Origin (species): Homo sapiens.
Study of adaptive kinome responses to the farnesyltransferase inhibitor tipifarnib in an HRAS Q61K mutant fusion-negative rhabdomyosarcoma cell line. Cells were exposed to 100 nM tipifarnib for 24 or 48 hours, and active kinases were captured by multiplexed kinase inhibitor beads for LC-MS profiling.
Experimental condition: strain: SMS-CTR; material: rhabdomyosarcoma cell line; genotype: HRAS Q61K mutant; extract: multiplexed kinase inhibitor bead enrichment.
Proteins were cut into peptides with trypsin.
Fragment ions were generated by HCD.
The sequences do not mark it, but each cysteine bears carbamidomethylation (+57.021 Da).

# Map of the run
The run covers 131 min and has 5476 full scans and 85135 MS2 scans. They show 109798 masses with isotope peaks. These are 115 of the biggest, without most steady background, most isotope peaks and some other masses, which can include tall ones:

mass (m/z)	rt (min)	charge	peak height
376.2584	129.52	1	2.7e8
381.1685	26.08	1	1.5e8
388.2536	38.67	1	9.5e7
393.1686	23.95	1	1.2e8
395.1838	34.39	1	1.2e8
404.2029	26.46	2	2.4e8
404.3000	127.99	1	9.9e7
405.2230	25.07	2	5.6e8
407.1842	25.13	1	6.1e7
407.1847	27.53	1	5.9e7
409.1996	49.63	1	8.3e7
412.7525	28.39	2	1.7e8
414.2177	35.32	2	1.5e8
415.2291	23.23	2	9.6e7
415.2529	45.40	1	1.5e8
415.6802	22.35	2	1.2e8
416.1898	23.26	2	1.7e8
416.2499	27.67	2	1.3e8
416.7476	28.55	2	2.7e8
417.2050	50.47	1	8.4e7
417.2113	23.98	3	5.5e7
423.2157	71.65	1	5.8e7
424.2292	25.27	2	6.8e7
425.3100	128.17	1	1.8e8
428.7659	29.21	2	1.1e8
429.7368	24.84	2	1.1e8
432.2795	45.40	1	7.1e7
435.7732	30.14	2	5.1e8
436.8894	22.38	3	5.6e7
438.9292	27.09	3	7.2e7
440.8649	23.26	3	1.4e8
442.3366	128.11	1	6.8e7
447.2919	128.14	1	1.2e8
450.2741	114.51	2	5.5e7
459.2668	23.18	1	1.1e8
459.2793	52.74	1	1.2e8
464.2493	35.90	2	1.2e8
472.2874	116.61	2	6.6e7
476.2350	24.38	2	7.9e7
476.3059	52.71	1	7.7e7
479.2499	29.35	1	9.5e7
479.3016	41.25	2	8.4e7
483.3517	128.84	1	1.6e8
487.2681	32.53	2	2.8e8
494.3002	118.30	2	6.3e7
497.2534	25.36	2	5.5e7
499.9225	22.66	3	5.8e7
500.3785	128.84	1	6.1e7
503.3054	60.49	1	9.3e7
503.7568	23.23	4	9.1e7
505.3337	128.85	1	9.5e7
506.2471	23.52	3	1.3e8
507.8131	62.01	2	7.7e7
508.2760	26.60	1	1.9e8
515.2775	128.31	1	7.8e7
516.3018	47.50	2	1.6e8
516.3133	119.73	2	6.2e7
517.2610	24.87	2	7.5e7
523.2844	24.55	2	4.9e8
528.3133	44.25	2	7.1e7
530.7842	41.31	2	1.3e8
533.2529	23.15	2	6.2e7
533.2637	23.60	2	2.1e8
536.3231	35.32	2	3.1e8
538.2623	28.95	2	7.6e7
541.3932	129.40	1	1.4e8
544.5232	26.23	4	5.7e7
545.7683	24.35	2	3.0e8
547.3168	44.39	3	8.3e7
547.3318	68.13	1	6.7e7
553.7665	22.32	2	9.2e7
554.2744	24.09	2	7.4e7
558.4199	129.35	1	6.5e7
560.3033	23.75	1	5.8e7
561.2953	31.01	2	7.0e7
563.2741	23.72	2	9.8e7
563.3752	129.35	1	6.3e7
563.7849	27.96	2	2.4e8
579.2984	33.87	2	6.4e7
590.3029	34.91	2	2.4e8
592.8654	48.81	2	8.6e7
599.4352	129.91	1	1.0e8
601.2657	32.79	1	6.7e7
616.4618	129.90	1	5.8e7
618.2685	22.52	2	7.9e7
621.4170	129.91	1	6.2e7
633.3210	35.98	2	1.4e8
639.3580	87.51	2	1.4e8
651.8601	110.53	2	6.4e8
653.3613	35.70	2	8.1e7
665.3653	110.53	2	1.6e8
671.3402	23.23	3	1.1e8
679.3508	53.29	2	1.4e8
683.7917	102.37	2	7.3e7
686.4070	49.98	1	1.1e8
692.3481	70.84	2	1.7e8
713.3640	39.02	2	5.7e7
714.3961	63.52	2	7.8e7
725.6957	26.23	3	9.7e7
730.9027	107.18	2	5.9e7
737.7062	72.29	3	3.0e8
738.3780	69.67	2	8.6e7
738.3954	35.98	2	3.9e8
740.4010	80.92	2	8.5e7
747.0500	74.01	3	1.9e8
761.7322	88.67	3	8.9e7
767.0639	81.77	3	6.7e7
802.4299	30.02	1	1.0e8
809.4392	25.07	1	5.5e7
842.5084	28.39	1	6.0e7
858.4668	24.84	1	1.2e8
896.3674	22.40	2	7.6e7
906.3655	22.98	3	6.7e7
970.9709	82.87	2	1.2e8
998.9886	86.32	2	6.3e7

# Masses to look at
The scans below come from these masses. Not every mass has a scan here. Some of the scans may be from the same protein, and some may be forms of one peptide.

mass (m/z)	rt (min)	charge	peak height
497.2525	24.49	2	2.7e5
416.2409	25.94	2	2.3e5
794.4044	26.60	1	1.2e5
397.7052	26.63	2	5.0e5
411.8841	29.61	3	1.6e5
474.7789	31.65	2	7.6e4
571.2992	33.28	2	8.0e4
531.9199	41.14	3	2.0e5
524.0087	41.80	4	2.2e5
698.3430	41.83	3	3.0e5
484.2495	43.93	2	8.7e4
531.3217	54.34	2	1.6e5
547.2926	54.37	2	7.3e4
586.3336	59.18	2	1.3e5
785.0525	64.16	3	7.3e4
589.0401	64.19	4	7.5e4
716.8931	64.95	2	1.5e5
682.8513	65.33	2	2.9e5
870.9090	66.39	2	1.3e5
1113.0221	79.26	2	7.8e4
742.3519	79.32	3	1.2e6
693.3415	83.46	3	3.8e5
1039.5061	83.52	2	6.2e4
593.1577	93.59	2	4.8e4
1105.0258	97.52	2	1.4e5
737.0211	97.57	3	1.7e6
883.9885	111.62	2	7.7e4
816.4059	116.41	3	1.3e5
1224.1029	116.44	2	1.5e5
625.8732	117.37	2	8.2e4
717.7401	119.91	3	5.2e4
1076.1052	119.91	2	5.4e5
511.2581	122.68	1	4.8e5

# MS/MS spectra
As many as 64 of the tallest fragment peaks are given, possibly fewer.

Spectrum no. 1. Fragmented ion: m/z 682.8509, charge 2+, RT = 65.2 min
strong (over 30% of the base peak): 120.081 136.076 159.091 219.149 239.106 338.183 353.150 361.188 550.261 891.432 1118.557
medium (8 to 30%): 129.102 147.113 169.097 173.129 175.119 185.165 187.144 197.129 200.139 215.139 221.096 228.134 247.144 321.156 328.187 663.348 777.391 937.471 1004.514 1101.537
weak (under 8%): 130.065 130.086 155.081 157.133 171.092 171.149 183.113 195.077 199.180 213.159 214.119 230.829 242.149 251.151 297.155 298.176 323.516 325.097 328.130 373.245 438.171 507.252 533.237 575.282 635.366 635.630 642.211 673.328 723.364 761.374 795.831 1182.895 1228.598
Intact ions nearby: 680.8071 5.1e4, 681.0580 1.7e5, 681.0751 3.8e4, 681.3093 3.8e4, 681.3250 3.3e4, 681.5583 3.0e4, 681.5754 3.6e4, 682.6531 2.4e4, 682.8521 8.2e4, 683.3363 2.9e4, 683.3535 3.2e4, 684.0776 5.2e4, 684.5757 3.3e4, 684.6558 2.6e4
Explained peaks: y1 +R at 175.12, y2 +Y at 338.18, y4 +PD at 550.26, y5 +I at 663.35, y6 +N at 777.39, y7 +N at 891.43, y8 +L at 1004.51, y9 +N at 1118.56, b2 +FV at 247.14, b3 +N at 361.19, y2-NH3 at 321.16, y4-NH3 at 533.24, y9-NH3 at 1101.54, a2 at 219.15, int NL-CO at 200.14, int VN at 214.12, int NL at 228.13, imm. F at 120.08, imm. Y at 136.08
Candidate: FVNLNNIPDYR
Confidence: very high
Other possibilities: -
From: Exportin-5 (XPO5, Q9HAV4)

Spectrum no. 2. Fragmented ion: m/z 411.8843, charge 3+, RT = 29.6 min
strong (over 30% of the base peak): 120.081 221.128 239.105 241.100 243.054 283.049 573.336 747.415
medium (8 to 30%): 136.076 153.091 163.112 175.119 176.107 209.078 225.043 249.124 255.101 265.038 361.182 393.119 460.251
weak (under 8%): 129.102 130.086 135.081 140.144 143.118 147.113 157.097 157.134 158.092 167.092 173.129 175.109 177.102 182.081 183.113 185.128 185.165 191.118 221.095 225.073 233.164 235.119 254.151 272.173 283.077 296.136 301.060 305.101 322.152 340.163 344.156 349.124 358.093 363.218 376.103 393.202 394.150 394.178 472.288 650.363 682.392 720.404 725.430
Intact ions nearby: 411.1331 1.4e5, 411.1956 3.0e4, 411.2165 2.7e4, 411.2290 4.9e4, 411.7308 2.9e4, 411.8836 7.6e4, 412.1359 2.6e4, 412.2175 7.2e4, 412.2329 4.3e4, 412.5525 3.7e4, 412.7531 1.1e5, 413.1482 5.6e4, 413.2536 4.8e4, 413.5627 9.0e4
Explained peaks: y1 +R at 175.12, y5 at 650.36, y6 +P at 747.42, b2 +FT at 249.12, y1-NH3 at 158.09, a2 at 221.13, int HPS at 322.15, int TTH at 340.16, imm. F at 120.08
Candidate: FTTHPSQFLR
Confidence: very low
Other possibilities: -
From: Exportin-5 (XPO5, Q9HAV4), if the peptide is right

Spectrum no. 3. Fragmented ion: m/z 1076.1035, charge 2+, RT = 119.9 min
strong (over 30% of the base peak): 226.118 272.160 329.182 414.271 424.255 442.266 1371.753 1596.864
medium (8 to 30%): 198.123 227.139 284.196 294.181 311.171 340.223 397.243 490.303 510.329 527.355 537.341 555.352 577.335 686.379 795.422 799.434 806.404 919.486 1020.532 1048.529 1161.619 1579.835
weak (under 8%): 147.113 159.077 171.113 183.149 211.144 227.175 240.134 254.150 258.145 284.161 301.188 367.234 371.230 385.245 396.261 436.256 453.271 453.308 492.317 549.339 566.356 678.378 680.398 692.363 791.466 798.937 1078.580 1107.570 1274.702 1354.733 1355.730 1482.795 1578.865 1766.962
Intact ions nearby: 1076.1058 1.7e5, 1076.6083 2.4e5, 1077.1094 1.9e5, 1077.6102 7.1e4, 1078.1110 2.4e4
Explained peaks: y1 +K at 147.11, y2 +F at 294.18, y4 +PV at 490.30, y5 +S at 577.34, y6 +D at 692.36, y7 +N at 806.40, y8 +L at 919.49, y9 +E at 1048.53, y10 +L at 1161.62, y11 +L at 1274.70, y12 +P at 1371.75, y12²⁺ at 686.38, y14 +PQ at 1596.86, y14²⁺ at 798.94, y16 +GL at 1766.96, b2 +SA at 159.08, b3 +I at 272.16, b4 +L at 385.25, b5 +G at 442.27, b6 +L at 555.35, y12-NH3 at 1354.73, y13-NH3 at 1482.80, y14-H2O at 1578.87, y14-NH3 at 1579.84, b3-H2O at 254.15, b4-H2O at 367.23, b5-H2O at 424.26, b6-H2O at 537.34, a5 at 414.27, a6 at 527.36, int LG at 171.11, int LP-CO at 183.15, int PQ-CO at 198.12, int LP at 211.14, int PQ at 226.12, int IL at 227.18, int SPV at 284.16, int ILG at 284.20, int LPQP at 436.26, int PLLE at 453.27, int PQPLL at 549.34, int PLLEL at 566.36, int PQPLLE at 678.38, int PLLELN at 680.40, y14²⁺ iso1 at 799.43, y12-NH3 iso1 at 1355.73
Candidate: SAILGLPQPLLELNDSPVFK
Confidence: very high
Other possibilities: -
From: Exportin-5 (XPO5, Q9HAV4)

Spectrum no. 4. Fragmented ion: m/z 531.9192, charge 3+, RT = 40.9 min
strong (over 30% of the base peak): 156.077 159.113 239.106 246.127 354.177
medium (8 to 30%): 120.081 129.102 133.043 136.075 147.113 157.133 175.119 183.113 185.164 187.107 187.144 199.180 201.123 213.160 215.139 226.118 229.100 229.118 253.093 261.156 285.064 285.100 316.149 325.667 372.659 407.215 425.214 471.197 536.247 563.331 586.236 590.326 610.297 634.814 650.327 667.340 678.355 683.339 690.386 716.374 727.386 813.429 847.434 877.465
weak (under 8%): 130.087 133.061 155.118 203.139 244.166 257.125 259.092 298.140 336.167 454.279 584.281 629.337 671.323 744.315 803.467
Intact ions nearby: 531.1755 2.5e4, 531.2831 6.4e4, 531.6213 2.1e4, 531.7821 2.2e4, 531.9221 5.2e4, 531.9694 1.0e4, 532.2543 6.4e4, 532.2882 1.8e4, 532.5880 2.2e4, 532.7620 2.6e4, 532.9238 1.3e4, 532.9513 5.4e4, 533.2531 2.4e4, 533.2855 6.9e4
Explained peaks: y1 +H at 156.08, y2 +T at 257.13, y3 +P at 354.18, y4 +A at 425.21, y6 +PQ at 650.33, y6²⁺ at 325.67, b6 at 744.32, b6²⁺ at 372.66, y3-H2O at 336.17, y5-NH3 at 536.25, a1 at 133.04, a2 at 246.13, int DIS-H2O at 298.14, int DIS at 316.15, int AFHD at 471.20, imm. F at 120.08
Candidate: CLAFHDISPQAPTH
Confidence: high
Other possibilities: -
From: Adenosine 5'-monophosphoramidase HINT1 (HINT1, P49773)

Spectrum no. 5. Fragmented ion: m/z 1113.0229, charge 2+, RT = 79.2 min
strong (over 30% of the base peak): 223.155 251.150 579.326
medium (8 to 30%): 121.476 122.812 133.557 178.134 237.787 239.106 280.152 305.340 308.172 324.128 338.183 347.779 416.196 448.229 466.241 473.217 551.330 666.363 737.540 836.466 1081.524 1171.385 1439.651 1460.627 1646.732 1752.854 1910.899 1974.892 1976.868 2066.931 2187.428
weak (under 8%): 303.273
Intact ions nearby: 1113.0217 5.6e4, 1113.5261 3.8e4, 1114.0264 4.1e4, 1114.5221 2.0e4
Explained peaks: y3 +HLM[Oxidation] at 416.20, y4 +G at 473.22, y13 at 1460.63, y15 +SV at 1646.73, y18 +SQI at 1974.89, b2 +HI at 251.15, b3 +S at 338.18, b4 +Q at 466.24, b5 +I at 579.33, b6 +S at 666.36, b8 +VA at 836.47, b13 at 1439.65, b16 +SLL at 1752.85, y10-CH4SO at 1081.52, y18-CH4SO at 1910.90, b4-H2O at 448.23, a2 at 223.16, a5 at 551.33, int LGH at 308.17
Candidate: HISQISVAEDDDESLLGHLM[Oxidation]
Confidence: very high
Other possibilities: -
From: Adenosine 5'-monophosphoramidase HINT1 (HINT1, P49773)

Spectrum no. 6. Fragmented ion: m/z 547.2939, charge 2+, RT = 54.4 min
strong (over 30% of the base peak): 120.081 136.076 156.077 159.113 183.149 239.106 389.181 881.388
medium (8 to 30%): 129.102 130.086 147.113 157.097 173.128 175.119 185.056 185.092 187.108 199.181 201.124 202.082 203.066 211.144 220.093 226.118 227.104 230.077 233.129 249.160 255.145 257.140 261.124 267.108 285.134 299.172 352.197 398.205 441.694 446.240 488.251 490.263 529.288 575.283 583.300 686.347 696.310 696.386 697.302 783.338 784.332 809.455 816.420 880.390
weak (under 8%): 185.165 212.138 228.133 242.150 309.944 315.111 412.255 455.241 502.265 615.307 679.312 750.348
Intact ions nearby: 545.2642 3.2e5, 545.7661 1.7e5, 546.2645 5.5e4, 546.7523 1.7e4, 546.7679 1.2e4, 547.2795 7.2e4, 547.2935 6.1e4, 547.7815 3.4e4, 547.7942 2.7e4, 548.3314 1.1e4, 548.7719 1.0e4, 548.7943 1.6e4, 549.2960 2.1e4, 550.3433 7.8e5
Explained peaks: y1 +H at 156.08, y3 +LE at 398.21, b2 +HF at 285.13, b4 +GL at 455.24, b5 +Q at 583.30, b6 +I at 696.39, b7 +L at 809.46, y2-H2O at 267.11, a2 at 257.14, int GLQ at 299.17, int GLQI at 412.26, int FGLQ at 446.24, imm. F at 120.08
Candidate: HFGLQILEH
Confidence: very high
Other possibilities: -
From: Exportin-5 (XPO5, Q9HAV4)

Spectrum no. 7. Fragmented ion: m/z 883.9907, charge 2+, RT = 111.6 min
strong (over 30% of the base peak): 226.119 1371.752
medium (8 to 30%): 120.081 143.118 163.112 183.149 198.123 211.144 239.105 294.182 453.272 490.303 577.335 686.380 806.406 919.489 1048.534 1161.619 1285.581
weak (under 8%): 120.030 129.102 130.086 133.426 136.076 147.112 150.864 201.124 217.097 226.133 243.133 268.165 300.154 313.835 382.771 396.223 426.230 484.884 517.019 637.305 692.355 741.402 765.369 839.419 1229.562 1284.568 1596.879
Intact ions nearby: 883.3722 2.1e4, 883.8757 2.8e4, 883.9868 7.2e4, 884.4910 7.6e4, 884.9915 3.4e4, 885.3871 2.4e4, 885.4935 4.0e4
Compared with scan 3, the neutral mass is about 384.23 Da lighter. Recurring here: scan 3's y6, y7, y8, y9, y10, y12, y12²⁺ and y14.
Explained peaks: y1 +K at 147.11, y2 +F at 294.18, y4 +PV at 490.30, y5 +S at 577.34, y6 +D at 692.36, y7 +N at 806.41, y8 +L at 919.49, y9 +E at 1048.53, y10 +L at 1161.62, y12 +PL at 1371.75, y12²⁺ at 686.38, y14 +PQ at 1596.88, b3 +GLP at 268.17, b4 +Q at 396.22, y1-H2O at 129.10, y1-NH3 at 130.09, y13-H2O²⁺ at 741.40, a2 at 143.12, int LP-CO at 183.15, int PQ-CO at 198.12, int LP at 211.14, int PQ at 226.12, int LE at 243.13, int PLLE at 453.27, imm. F at 120.08
Candidate: GLPQPLLELNDSPVFK
Confidence: very high
Other possibilities: -
From: Exportin-5 (XPO5, Q9HAV4)

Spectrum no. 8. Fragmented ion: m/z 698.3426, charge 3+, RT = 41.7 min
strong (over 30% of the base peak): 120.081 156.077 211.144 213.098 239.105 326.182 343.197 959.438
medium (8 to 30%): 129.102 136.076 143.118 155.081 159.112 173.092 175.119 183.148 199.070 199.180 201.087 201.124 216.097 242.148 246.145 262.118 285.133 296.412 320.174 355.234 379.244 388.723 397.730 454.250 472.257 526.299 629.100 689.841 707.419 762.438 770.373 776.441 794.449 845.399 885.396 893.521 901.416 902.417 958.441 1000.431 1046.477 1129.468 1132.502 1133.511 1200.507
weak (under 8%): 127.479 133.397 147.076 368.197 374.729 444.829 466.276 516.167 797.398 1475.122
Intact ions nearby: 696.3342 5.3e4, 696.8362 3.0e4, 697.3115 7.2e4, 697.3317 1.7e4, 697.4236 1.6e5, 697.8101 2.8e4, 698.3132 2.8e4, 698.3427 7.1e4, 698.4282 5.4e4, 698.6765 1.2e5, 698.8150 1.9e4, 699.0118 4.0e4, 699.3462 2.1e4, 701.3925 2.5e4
Explained peaks: y1 +H at 156.08, y2 +G at 213.10, y3 +L at 326.18, y5 +SL at 526.30, y7 +DE at 770.37, y8 +D at 885.40, y9 +D at 1000.43, y10 +E at 1129.47, y11 +A at 1200.51, b3 +KHI at 379.24, b4 +S at 466.28, b6 +QI at 707.42, b7 +S at 794.45, b7²⁺ at 397.73, b8 +V at 893.52, b7-H2O at 776.44, b7-H2O²⁺ at 388.72
Candidate: KHISQISVAEDDDESLLGH
Confidence: very high
Other possibilities: -
From: Adenosine 5'-monophosphoramidase HINT1 (HINT1, P49773)

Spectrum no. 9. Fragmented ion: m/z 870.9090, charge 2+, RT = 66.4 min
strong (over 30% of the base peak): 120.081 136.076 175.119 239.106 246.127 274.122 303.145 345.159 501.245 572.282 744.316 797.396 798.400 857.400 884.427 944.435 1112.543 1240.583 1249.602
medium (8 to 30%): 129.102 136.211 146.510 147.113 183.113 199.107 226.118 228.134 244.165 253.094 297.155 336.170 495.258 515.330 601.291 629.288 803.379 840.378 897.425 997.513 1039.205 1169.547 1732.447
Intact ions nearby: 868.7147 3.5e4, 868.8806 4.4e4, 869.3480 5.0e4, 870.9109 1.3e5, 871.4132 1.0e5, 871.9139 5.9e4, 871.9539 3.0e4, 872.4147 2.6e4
Compared with scan 4, the neutral mass is about 147.07 Da heavier. The peaks in common include scan 4's b6. Moved by the same mass: scan 4's y1 to 303.15 (y2 here), y3 to 501.25 (y4 here), y4 to 572.28 (y5 here), y6 to 797.40 (y7 here).
Explained peaks: y2 +HF at 303.15, y4 +PT at 501.25, y5 +A at 572.28, y7 +PQ at 797.40, y8 +S at 884.43, y9 +I at 997.51, y10 +D at 1112.54, y11 +H at 1249.60, b2 +CL at 274.12, b3 +A at 345.16, b5 +FH at 629.29, b6 +D at 744.32, b7 +I at 857.40, b8 +S at 944.44, b10 +PQ at 1169.55, b11 +A at 1240.58, a2 at 246.13, a5 at 601.29, int PT at 199.11, int PQ at 226.12, int HD at 253.09, int PQA at 297.16, int PTH at 336.17, int PQAPT at 495.26, imm. F at 120.08
Candidate: CLAFHDISPQAPTHF
Confidence: very high
Other possibilities: -
From: Adenosine 5'-monophosphoramidase HINT1 (HINT1, P49773)

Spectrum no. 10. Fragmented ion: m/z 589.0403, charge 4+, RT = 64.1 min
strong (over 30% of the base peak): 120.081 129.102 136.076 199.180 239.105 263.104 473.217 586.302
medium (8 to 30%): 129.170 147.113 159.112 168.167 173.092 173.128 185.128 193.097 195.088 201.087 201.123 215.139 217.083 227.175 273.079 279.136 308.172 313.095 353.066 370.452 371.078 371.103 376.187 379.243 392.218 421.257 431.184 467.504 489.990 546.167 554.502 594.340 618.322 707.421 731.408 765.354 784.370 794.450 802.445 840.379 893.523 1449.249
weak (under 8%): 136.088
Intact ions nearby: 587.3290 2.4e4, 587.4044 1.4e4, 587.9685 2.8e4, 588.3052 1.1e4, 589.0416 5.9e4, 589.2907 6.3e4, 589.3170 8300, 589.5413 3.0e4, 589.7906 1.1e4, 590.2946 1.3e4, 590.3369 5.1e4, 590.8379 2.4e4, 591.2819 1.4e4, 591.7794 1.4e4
Compared with scan 5, this peptide measures about 128.10 Da heavier. Recurring here: that scan's y4. Moved by the same mass: scan 5's b2 to 379.24 (b3 here), b4 to 594.34 (b5 here), b5 to 707.42 (b6 here), b6 to 794.45 (b7 here).
Explained peaks: y2 +LM[Oxidation] at 279.14, y4 +GH at 473.22, y5 +L at 586.30, b3 +KHI at 379.24, b5 +SQ at 594.34, b6 +I at 707.42, b7 +S at 794.45, b8 +V at 893.52, b14²⁺ at 784.37, y2-CH4SO at 215.14
Candidate: KHISQISVAEDDDESLLGHLM[Oxidation]
Confidence: high
Other possibilities: -
From: Adenosine 5'-monophosphoramidase HINT1 (HINT1, P49773)

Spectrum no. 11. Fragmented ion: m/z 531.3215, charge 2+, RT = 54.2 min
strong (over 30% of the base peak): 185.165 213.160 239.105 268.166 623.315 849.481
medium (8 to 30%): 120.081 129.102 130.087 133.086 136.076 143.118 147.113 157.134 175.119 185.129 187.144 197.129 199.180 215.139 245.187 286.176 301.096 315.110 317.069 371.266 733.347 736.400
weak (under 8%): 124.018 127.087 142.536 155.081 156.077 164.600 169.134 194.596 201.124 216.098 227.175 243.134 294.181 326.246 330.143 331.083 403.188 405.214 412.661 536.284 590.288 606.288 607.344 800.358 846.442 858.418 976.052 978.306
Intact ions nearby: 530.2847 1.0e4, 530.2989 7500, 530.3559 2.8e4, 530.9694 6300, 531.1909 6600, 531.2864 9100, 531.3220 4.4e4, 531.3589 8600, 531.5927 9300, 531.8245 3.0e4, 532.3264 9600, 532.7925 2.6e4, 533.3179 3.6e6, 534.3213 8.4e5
Explained peaks: y1 +K at 147.11, y2 +F at 294.18, y4 +NQ at 536.28, y5 +S at 623.32, y6 +I at 736.40, y7 +L at 849.48, b2 +LV at 213.16, b3 +L at 326.25, y1-H2O at 129.10, y1-NH3 at 130.09, y3-NH3 at 405.21, y5-NH3 at 606.29, a2 at 185.17, int SNQ at 330.14, imm. F at 120.08
Candidate: LVLISNQFK
Confidence: very high
Other possibilities: -
From: Exportin-5 (XPO5, Q9HAV4)

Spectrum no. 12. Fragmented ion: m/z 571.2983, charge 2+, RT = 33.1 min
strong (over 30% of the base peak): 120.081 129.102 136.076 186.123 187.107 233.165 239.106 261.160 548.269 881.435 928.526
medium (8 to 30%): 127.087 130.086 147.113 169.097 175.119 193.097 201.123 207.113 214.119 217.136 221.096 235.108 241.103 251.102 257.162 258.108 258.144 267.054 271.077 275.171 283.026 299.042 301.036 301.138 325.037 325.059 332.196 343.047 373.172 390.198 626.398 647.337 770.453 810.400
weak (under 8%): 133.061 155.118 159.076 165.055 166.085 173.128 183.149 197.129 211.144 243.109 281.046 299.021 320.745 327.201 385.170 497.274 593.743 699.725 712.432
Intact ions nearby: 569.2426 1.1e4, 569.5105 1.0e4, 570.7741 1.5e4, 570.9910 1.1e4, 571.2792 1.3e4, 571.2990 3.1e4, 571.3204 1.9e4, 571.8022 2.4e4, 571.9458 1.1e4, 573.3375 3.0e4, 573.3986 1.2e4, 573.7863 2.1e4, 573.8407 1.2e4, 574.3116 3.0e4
Explained peaks: y1 +K at 147.11, y2 +Q at 275.17, y3 +D at 390.20, y5 +GT at 548.27, y6 +V at 647.34, y7 +Y at 810.40, y8 +A at 881.44, b2 +FI at 261.16, b3 +A at 332.20, y1-H2O at 129.10, y1-NH3 at 130.09, y2-H2O at 257.16, y2-NH3 at 258.14, y3-NH3 at 373.17, a2 at 233.17, int GT at 159.08, int AY-CO at 207.11, int AY at 235.11, imm. F at 120.08, imm. Y at 136.08
Candidate: FIAYVGTDQK
Confidence: very high
Other possibilities: -
From: Exportin-5 (XPO5, Q9HAV4)

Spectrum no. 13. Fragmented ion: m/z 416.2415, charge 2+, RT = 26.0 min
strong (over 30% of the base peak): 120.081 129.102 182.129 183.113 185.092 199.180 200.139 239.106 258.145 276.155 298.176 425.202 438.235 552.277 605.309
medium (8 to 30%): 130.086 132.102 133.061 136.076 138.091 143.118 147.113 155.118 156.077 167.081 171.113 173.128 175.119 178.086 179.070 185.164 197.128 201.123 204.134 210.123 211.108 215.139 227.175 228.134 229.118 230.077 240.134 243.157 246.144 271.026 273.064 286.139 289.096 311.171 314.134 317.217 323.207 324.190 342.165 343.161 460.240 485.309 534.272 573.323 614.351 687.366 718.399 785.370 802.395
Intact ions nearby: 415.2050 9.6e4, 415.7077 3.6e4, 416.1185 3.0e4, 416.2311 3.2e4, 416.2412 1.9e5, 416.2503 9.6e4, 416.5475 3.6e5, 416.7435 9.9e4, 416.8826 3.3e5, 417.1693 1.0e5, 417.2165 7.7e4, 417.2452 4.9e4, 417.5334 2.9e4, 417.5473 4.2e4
Explained peaks: y1 +K at 147.11, y2 +G at 204.13, y3 +I at 317.22, y5 +GC at 534.27, y6 +A at 605.31, y7 +I at 718.40, b2 +LI at 227.18, y1-H2O at 129.10, y1-NH3 at 130.09, a2 at 199.18
Candidate: LIAGCIGK
Confidence: high
Other possibilities: -
From: Exportin-5 (XPO5, Q9HAV4)

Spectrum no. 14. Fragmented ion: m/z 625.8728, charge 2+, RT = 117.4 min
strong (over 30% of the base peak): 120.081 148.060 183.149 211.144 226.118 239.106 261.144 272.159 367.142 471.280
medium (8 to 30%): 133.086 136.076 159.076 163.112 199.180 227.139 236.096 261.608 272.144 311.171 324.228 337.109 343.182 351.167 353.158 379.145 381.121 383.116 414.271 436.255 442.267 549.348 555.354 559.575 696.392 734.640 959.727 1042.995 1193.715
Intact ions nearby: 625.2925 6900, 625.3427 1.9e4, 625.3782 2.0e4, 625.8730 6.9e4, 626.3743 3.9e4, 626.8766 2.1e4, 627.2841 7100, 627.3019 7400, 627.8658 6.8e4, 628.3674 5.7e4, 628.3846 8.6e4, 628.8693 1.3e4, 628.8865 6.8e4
Against scan 3, this peptide measures about 900.46 Da lighter. Shared peaks include scan 3's b2, b3, b5 and b6. Shifted by that mass: that scan's y12 to 471.28 (y4 here), y14 to 696.39 (y6 here).
Explained peaks: y1 +E at 148.06, y2 +L at 261.14, y4 +PL at 471.28, y6 +PQ at 696.39, b2 +SA at 159.08, b3 +I at 272.16, b5 +LG at 442.27, b6 +L at 555.35, a5 at 414.27, int PLL at 324.23, int LPQP at 436.26
Candidate: SAILGLPQPLLE
Confidence: very high
Other possibilities: -
From: Exportin-5 (XPO5, Q9HAV4)

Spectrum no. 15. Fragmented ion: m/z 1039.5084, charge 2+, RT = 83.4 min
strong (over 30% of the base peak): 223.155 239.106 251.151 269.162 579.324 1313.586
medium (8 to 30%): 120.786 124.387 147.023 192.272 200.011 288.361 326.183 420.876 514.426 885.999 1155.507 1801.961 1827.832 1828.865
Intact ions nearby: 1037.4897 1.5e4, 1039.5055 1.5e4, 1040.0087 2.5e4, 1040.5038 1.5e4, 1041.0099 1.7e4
Compared with scan 5, this peptide measures about 147.03 Da lighter. Recurring here: scan 5's b2 and b5. Shifted by that mass: that scan's y3 to 269.16 (y2 here), y4 to 326.18 (y3 here), y13 to 1313.59 (y12 here).
Explained peaks: y2 +HL at 269.16, y3 +G at 326.18, y12 at 1313.59, b2 +HI at 251.15, b5 +SQI at 579.32, a2 at 223.16
Candidate: HISQISVAEDDDESLLGHL
Confidence: high
Other possibilities: -
From: Adenosine 5'-monophosphoramidase HINT1 (HINT1, P49773)

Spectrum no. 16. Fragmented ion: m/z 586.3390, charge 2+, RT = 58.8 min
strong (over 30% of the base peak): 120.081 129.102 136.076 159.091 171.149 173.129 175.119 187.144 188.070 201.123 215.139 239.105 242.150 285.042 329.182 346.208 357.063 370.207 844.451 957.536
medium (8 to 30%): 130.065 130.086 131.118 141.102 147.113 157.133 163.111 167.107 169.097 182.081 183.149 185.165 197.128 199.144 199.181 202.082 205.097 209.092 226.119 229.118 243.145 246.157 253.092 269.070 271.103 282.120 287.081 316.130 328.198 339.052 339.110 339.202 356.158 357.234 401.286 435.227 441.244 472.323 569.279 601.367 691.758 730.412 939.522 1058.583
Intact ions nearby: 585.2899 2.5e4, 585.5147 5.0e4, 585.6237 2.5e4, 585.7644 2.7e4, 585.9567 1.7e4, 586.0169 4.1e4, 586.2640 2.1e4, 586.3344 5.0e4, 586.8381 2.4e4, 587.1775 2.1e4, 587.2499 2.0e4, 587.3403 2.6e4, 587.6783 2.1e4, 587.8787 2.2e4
Explained peaks: y1 +R at 175.12, y2 +A at 246.16, y4 +LL at 472.32, y5 +E at 601.37, y6 +E at 730.41, b2 +SL at 201.12, b3 +Q at 329.18, a2 at 173.13
Candidate: SLQLEELLAR
Confidence: high
Other possibilities: -
From: Sodium leak channel NALCN (NALCN, Q8IZF0)

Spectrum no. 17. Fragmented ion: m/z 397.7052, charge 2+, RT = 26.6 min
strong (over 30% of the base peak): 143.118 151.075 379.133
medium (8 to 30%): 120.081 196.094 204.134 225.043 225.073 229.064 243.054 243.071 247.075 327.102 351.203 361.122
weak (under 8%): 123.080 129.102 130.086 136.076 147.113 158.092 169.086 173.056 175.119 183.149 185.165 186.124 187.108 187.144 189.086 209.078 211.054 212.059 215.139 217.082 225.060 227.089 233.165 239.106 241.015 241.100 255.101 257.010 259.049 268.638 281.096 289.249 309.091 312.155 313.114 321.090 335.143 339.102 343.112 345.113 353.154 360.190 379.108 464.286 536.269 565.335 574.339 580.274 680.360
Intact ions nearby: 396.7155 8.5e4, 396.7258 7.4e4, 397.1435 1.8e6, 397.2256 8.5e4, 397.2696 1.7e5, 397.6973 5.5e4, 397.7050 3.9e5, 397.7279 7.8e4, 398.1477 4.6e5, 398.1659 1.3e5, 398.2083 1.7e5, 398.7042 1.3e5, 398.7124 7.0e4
Explained peaks: y1 +K at 147.11, y2 +G at 204.13, y3 +F at 351.20, y4 +I at 464.29, y5 +T at 565.34, y6 +D at 680.36, y1-H2O at 129.10, y1-NH3 at 130.09, y2-H2O at 186.12, y2-NH3 at 187.11, y7-H2O²⁺ at 360.19, b4-H2O at 313.11, imm. F at 120.08
Candidate: GGDTIFGK
Confidence: high
Other possibilities: -
From: Adenosine 5'-monophosphoramidase HINT1 (HINT1, P49773)

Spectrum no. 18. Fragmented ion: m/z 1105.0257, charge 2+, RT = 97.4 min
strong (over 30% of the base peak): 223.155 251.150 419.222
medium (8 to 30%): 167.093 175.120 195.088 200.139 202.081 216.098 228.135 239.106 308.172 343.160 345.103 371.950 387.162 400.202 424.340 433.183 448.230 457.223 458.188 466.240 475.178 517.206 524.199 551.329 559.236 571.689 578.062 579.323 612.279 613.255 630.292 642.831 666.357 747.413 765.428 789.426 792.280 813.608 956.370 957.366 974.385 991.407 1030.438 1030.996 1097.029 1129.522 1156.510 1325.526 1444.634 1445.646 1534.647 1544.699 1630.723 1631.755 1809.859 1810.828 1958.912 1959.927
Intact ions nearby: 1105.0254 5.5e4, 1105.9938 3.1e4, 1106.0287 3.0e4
Compared with scan 5, the neutral mass is about 15.99 Da lighter. The peaks in common include that scan's b2, b4, b5 and b6. Shifted by that mass: scan 5's y3 to 400.20, y4 to 457.22, y13 to 1444.63, y15 to 1630.72, y18 to 1958.91.
Explained peaks: y3 +HLM at 400.20, y4 +G at 457.22, y10 at 1129.52, y13 +AED at 1444.63, y15 +SV at 1630.72, y18 +SQI at 1958.91, b2 +HI at 251.15, b4 +SQ at 466.24, b5 +I at 579.32, b6 +S at 666.36, b7 +V at 765.43, b17 at 1809.86, b4-H2O at 448.23, b7-H2O at 747.41, a2 at 223.16, a5 at 551.33, int GH-CO at 167.09, int GH at 195.09, int SQ at 216.10, int LGH at 308.17, y13 iso1 at 1445.65, y18 iso1 at 1959.93
Candidate: HISQISVAEDDDESLLGHLM
Confidence: high
Other possibilities: -
From: Adenosine 5'-monophosphoramidase HINT1 (HINT1, P49773)

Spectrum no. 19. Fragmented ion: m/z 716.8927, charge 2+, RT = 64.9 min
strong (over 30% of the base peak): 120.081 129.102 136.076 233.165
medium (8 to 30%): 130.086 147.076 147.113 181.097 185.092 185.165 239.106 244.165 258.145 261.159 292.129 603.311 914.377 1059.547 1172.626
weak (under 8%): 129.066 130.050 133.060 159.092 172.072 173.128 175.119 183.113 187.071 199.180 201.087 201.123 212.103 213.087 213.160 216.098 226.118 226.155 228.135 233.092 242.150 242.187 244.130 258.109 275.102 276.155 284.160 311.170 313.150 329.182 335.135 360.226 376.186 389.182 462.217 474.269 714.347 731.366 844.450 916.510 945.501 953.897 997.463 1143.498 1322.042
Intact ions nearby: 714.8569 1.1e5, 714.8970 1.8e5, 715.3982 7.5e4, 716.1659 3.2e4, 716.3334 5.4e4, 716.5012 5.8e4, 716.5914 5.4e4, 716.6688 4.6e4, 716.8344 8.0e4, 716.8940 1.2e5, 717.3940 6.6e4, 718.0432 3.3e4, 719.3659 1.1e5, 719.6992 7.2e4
Explained peaks: y1 +K at 147.11, y3 +VN at 360.23, y4 +N at 474.27, y5 +E at 603.31, y6 +Q at 731.37, y7 +L at 844.45, y8 +T at 945.50, y9 +N at 1059.55, b2 +FL at 261.16, b10 at 1172.63, y1-H2O at 129.10, y1-NH3 at 130.09, y2-NH3 at 244.13, y6-NH3 at 714.35, a2 at 233.17, int LNT-H2O at 311.17, int LNT at 329.18, imm. F at 120.08
Candidate: FLLNTLQENVNK
Confidence: very high
Other possibilities: -
From: Exportin-5 (XPO5, Q9HAV4)

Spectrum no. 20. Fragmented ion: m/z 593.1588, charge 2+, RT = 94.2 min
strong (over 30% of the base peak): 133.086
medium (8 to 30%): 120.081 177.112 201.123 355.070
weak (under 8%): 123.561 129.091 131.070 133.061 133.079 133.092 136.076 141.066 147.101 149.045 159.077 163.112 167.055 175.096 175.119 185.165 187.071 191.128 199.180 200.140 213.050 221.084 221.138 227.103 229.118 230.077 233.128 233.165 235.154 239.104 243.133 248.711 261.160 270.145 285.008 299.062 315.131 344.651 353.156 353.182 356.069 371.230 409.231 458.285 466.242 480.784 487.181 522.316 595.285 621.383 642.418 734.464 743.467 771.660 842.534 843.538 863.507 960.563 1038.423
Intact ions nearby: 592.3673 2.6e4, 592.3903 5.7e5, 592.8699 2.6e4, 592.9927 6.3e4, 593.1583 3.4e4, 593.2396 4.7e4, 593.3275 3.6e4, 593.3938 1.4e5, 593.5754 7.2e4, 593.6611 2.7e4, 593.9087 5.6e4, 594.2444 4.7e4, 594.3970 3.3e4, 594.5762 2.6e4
Explained peaks: no assignments
Candidate: not identified
Some peaks fit a peptide that may have been co-isolated: GEQLFLEPELVIPHR/3 at m/z 592.99, with y1 at 175.12, b2 at 187.07, b3 at 315.13, y3 at 409.23, y4 at 522.32, y5 at 621.38, y6 at 734.46, y7 at 863.51, y8 at 960.56

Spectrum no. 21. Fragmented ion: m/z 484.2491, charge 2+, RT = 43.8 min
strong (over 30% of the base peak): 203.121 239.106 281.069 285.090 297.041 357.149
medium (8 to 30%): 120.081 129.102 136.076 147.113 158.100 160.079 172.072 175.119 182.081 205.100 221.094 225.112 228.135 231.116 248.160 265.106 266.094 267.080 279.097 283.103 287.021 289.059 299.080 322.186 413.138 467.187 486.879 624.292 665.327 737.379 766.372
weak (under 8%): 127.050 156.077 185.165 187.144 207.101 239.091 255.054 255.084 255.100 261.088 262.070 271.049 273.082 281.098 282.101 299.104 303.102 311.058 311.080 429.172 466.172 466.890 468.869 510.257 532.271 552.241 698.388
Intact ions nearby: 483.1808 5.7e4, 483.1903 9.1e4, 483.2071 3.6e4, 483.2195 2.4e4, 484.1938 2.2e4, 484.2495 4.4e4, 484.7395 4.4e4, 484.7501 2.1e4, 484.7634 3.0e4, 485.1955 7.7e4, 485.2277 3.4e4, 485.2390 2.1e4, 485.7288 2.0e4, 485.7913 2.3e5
Explained peaks: y1 +K at 147.11, y2 +T at 248.16, y4 +FD at 510.26, y5 +N at 624.29, y6 +L at 737.38, b2 +MV at 231.12, y1-H2O at 129.10, a2 at 203.12, imm. F at 120.08
Candidate: MVLNFDTK
Confidence: moderate
Other possibilities: -
From: Exportin-5 (XPO5, Q9HAV4), if the peptide is right

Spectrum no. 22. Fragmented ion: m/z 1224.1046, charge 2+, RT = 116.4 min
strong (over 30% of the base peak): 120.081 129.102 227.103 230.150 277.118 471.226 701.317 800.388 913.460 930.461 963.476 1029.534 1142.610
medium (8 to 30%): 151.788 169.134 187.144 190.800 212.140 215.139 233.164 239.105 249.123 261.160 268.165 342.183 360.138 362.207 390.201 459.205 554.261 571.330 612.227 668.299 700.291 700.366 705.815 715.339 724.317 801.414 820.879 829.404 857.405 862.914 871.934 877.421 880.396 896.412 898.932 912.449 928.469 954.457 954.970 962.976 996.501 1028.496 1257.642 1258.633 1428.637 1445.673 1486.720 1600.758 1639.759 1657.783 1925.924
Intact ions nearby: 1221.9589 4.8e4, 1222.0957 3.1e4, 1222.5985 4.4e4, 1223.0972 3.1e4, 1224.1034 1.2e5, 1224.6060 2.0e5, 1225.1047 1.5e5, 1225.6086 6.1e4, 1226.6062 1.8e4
Explained peaks: b2 +TK at 230.15, b5 +PML at 571.33, b6 +E at 700.37, b7 +T at 801.41, b8 +E at 930.46, b9 +V at 1029.53, b10 +L at 1142.61, b11 +D at 1257.64, b13 +ND at 1486.72, b15 +GG at 1600.76, b16 +G at 1657.78, b16²⁺ at 829.40, y2-H2O at 227.10, b2-H2O at 212.14, b8-H2O at 912.45, b16-H2O at 1639.76, b16-NH3²⁺ at 820.88, b17-NH3²⁺ at 877.42, b19-NH3 at 1925.92, b19-H2O²⁺ at 962.98, b19-NH3²⁺ at 963.48, int TI-CO at 187.14, int TI at 215.14, int IF-CO at 233.16, int FE-CO at 249.12, int IF at 261.16, int FE at 277.12, int PML at 342.18, int ETE at 360.14, int TIF at 362.21, int IFE at 390.20, int PMLE at 471.23, int PMLETE at 701.32, imm. F at 120.08
Candidate: TKPMLETEVLDNDGGGLATIFEP
Confidence: very high
Other possibilities: -
From: Exportin-5 (XPO5, Q9HAV4)

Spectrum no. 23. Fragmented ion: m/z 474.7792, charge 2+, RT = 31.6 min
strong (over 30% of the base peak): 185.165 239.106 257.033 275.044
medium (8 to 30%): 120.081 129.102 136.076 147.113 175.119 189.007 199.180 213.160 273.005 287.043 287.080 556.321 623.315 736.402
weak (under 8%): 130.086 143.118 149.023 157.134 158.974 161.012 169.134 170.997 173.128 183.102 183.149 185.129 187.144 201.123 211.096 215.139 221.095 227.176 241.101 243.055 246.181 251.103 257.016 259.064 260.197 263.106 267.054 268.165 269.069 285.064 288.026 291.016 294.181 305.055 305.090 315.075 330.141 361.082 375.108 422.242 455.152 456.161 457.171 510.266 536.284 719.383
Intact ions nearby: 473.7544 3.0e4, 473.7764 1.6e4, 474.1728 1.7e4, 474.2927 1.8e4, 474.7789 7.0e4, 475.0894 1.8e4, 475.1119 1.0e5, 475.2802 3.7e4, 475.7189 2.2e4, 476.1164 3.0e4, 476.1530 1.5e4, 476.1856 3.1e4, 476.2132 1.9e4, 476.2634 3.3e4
Relative to scan 11, the neutral mass is about 113.08 Da lighter. The peaks in common include scan 11's y1, y2, y4, y5 and y6. Shifted by that mass: scan 11's b3 to 213.16 (b2 here).
Explained peaks: y1 +K at 147.11, y2 +F at 294.18, y3 +Q at 422.24, y4 +N at 536.28, y5 +S at 623.32, y6 +I at 736.40, b2 +VL at 213.16, y1-H2O at 129.10, y1-NH3 at 130.09, a2 at 185.17, int SNQ at 330.14, imm. F at 120.08
Candidate: VLISNQFK
Confidence: very high
Other possibilities: -
From: Exportin-5 (XPO5, Q9HAV4)

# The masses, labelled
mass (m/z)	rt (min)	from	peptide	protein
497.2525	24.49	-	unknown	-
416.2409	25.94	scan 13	LIAGCIGK	XPO5
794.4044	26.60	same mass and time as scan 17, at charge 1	GGDTIFGK	HINT1
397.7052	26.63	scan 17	GGDTIFGK	HINT1
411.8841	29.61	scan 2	FTTHPSQFLR (only a guess)	XPO5, if the peptide is right
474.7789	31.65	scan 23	VLISNQFK	XPO5
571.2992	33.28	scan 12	FIAYVGTDQK	XPO5
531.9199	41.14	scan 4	CLAFHDISPQAPTH	HINT1
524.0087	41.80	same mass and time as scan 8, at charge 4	KHISQISVAEDDDESLLGH	HINT1
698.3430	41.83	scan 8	KHISQISVAEDDDESLLGH	HINT1
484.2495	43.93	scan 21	MVLNFDTK (uncertain)	XPO5, if the peptide is right
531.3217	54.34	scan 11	LVLISNQFK	XPO5
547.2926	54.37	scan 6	HFGLQILEH	XPO5
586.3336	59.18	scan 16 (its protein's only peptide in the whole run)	SLQLEELLAR	NALCN (rests on one peptide)
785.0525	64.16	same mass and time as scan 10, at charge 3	KHISQISVAEDDDESLLGHLM[Oxidation]	HINT1
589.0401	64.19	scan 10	KHISQISVAEDDDESLLGHLM[Oxidation]	HINT1
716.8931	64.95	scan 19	FLLNTLQENVNK	XPO5
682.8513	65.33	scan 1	FVNLNNIPDYR	XPO5
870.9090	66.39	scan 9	CLAFHDISPQAPTHF	HINT1
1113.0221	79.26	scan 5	HISQISVAEDDDESLLGHLM[Oxidation]	HINT1
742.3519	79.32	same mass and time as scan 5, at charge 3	HISQISVAEDDDESLLGHLM[Oxidation]	HINT1
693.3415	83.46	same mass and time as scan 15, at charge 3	HISQISVAEDDDESLLGHL	HINT1
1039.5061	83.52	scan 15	HISQISVAEDDDESLLGHL	HINT1
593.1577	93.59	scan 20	unknown	-
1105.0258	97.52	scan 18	HISQISVAEDDDESLLGHLM	HINT1
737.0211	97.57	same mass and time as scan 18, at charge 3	HISQISVAEDDDESLLGHLM	HINT1
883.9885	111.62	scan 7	GLPQPLLELNDSPVFK	XPO5
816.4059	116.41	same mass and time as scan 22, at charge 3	TKPMLETEVLDNDGGGLATIFEP	XPO5
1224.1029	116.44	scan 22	TKPMLETEVLDNDGGGLATIFEP	XPO5
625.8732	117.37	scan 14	SAILGLPQPLLE	XPO5
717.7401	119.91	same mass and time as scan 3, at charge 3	SAILGLPQPLLELNDSPVFK	XPO5
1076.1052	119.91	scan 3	SAILGLPQPLLELNDSPVFK	XPO5
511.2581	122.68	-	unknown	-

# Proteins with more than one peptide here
- Scans 1, 3, 6, 7, 11, 12, 13, 14, 19, 22 and 23: 11 peptides of Exportin-5 (XPO5, Q9HAV4). These scans cover residues 65-73, 192-203, 652-660, 695-704, 811-830, 877-887, 1153-1160 and 1182-1204 of its 1204 residues. Scans 2 and 21 may belong here too.
- Scans 4, 5, 8, 9, 10, 15, 17 and 18: 7 peptides of Adenosine 5'-monophosphoramidase HINT1 (HINT1, P49773). These scans cover residues 14-21, 38-52 and 58-78 of its 126 residues.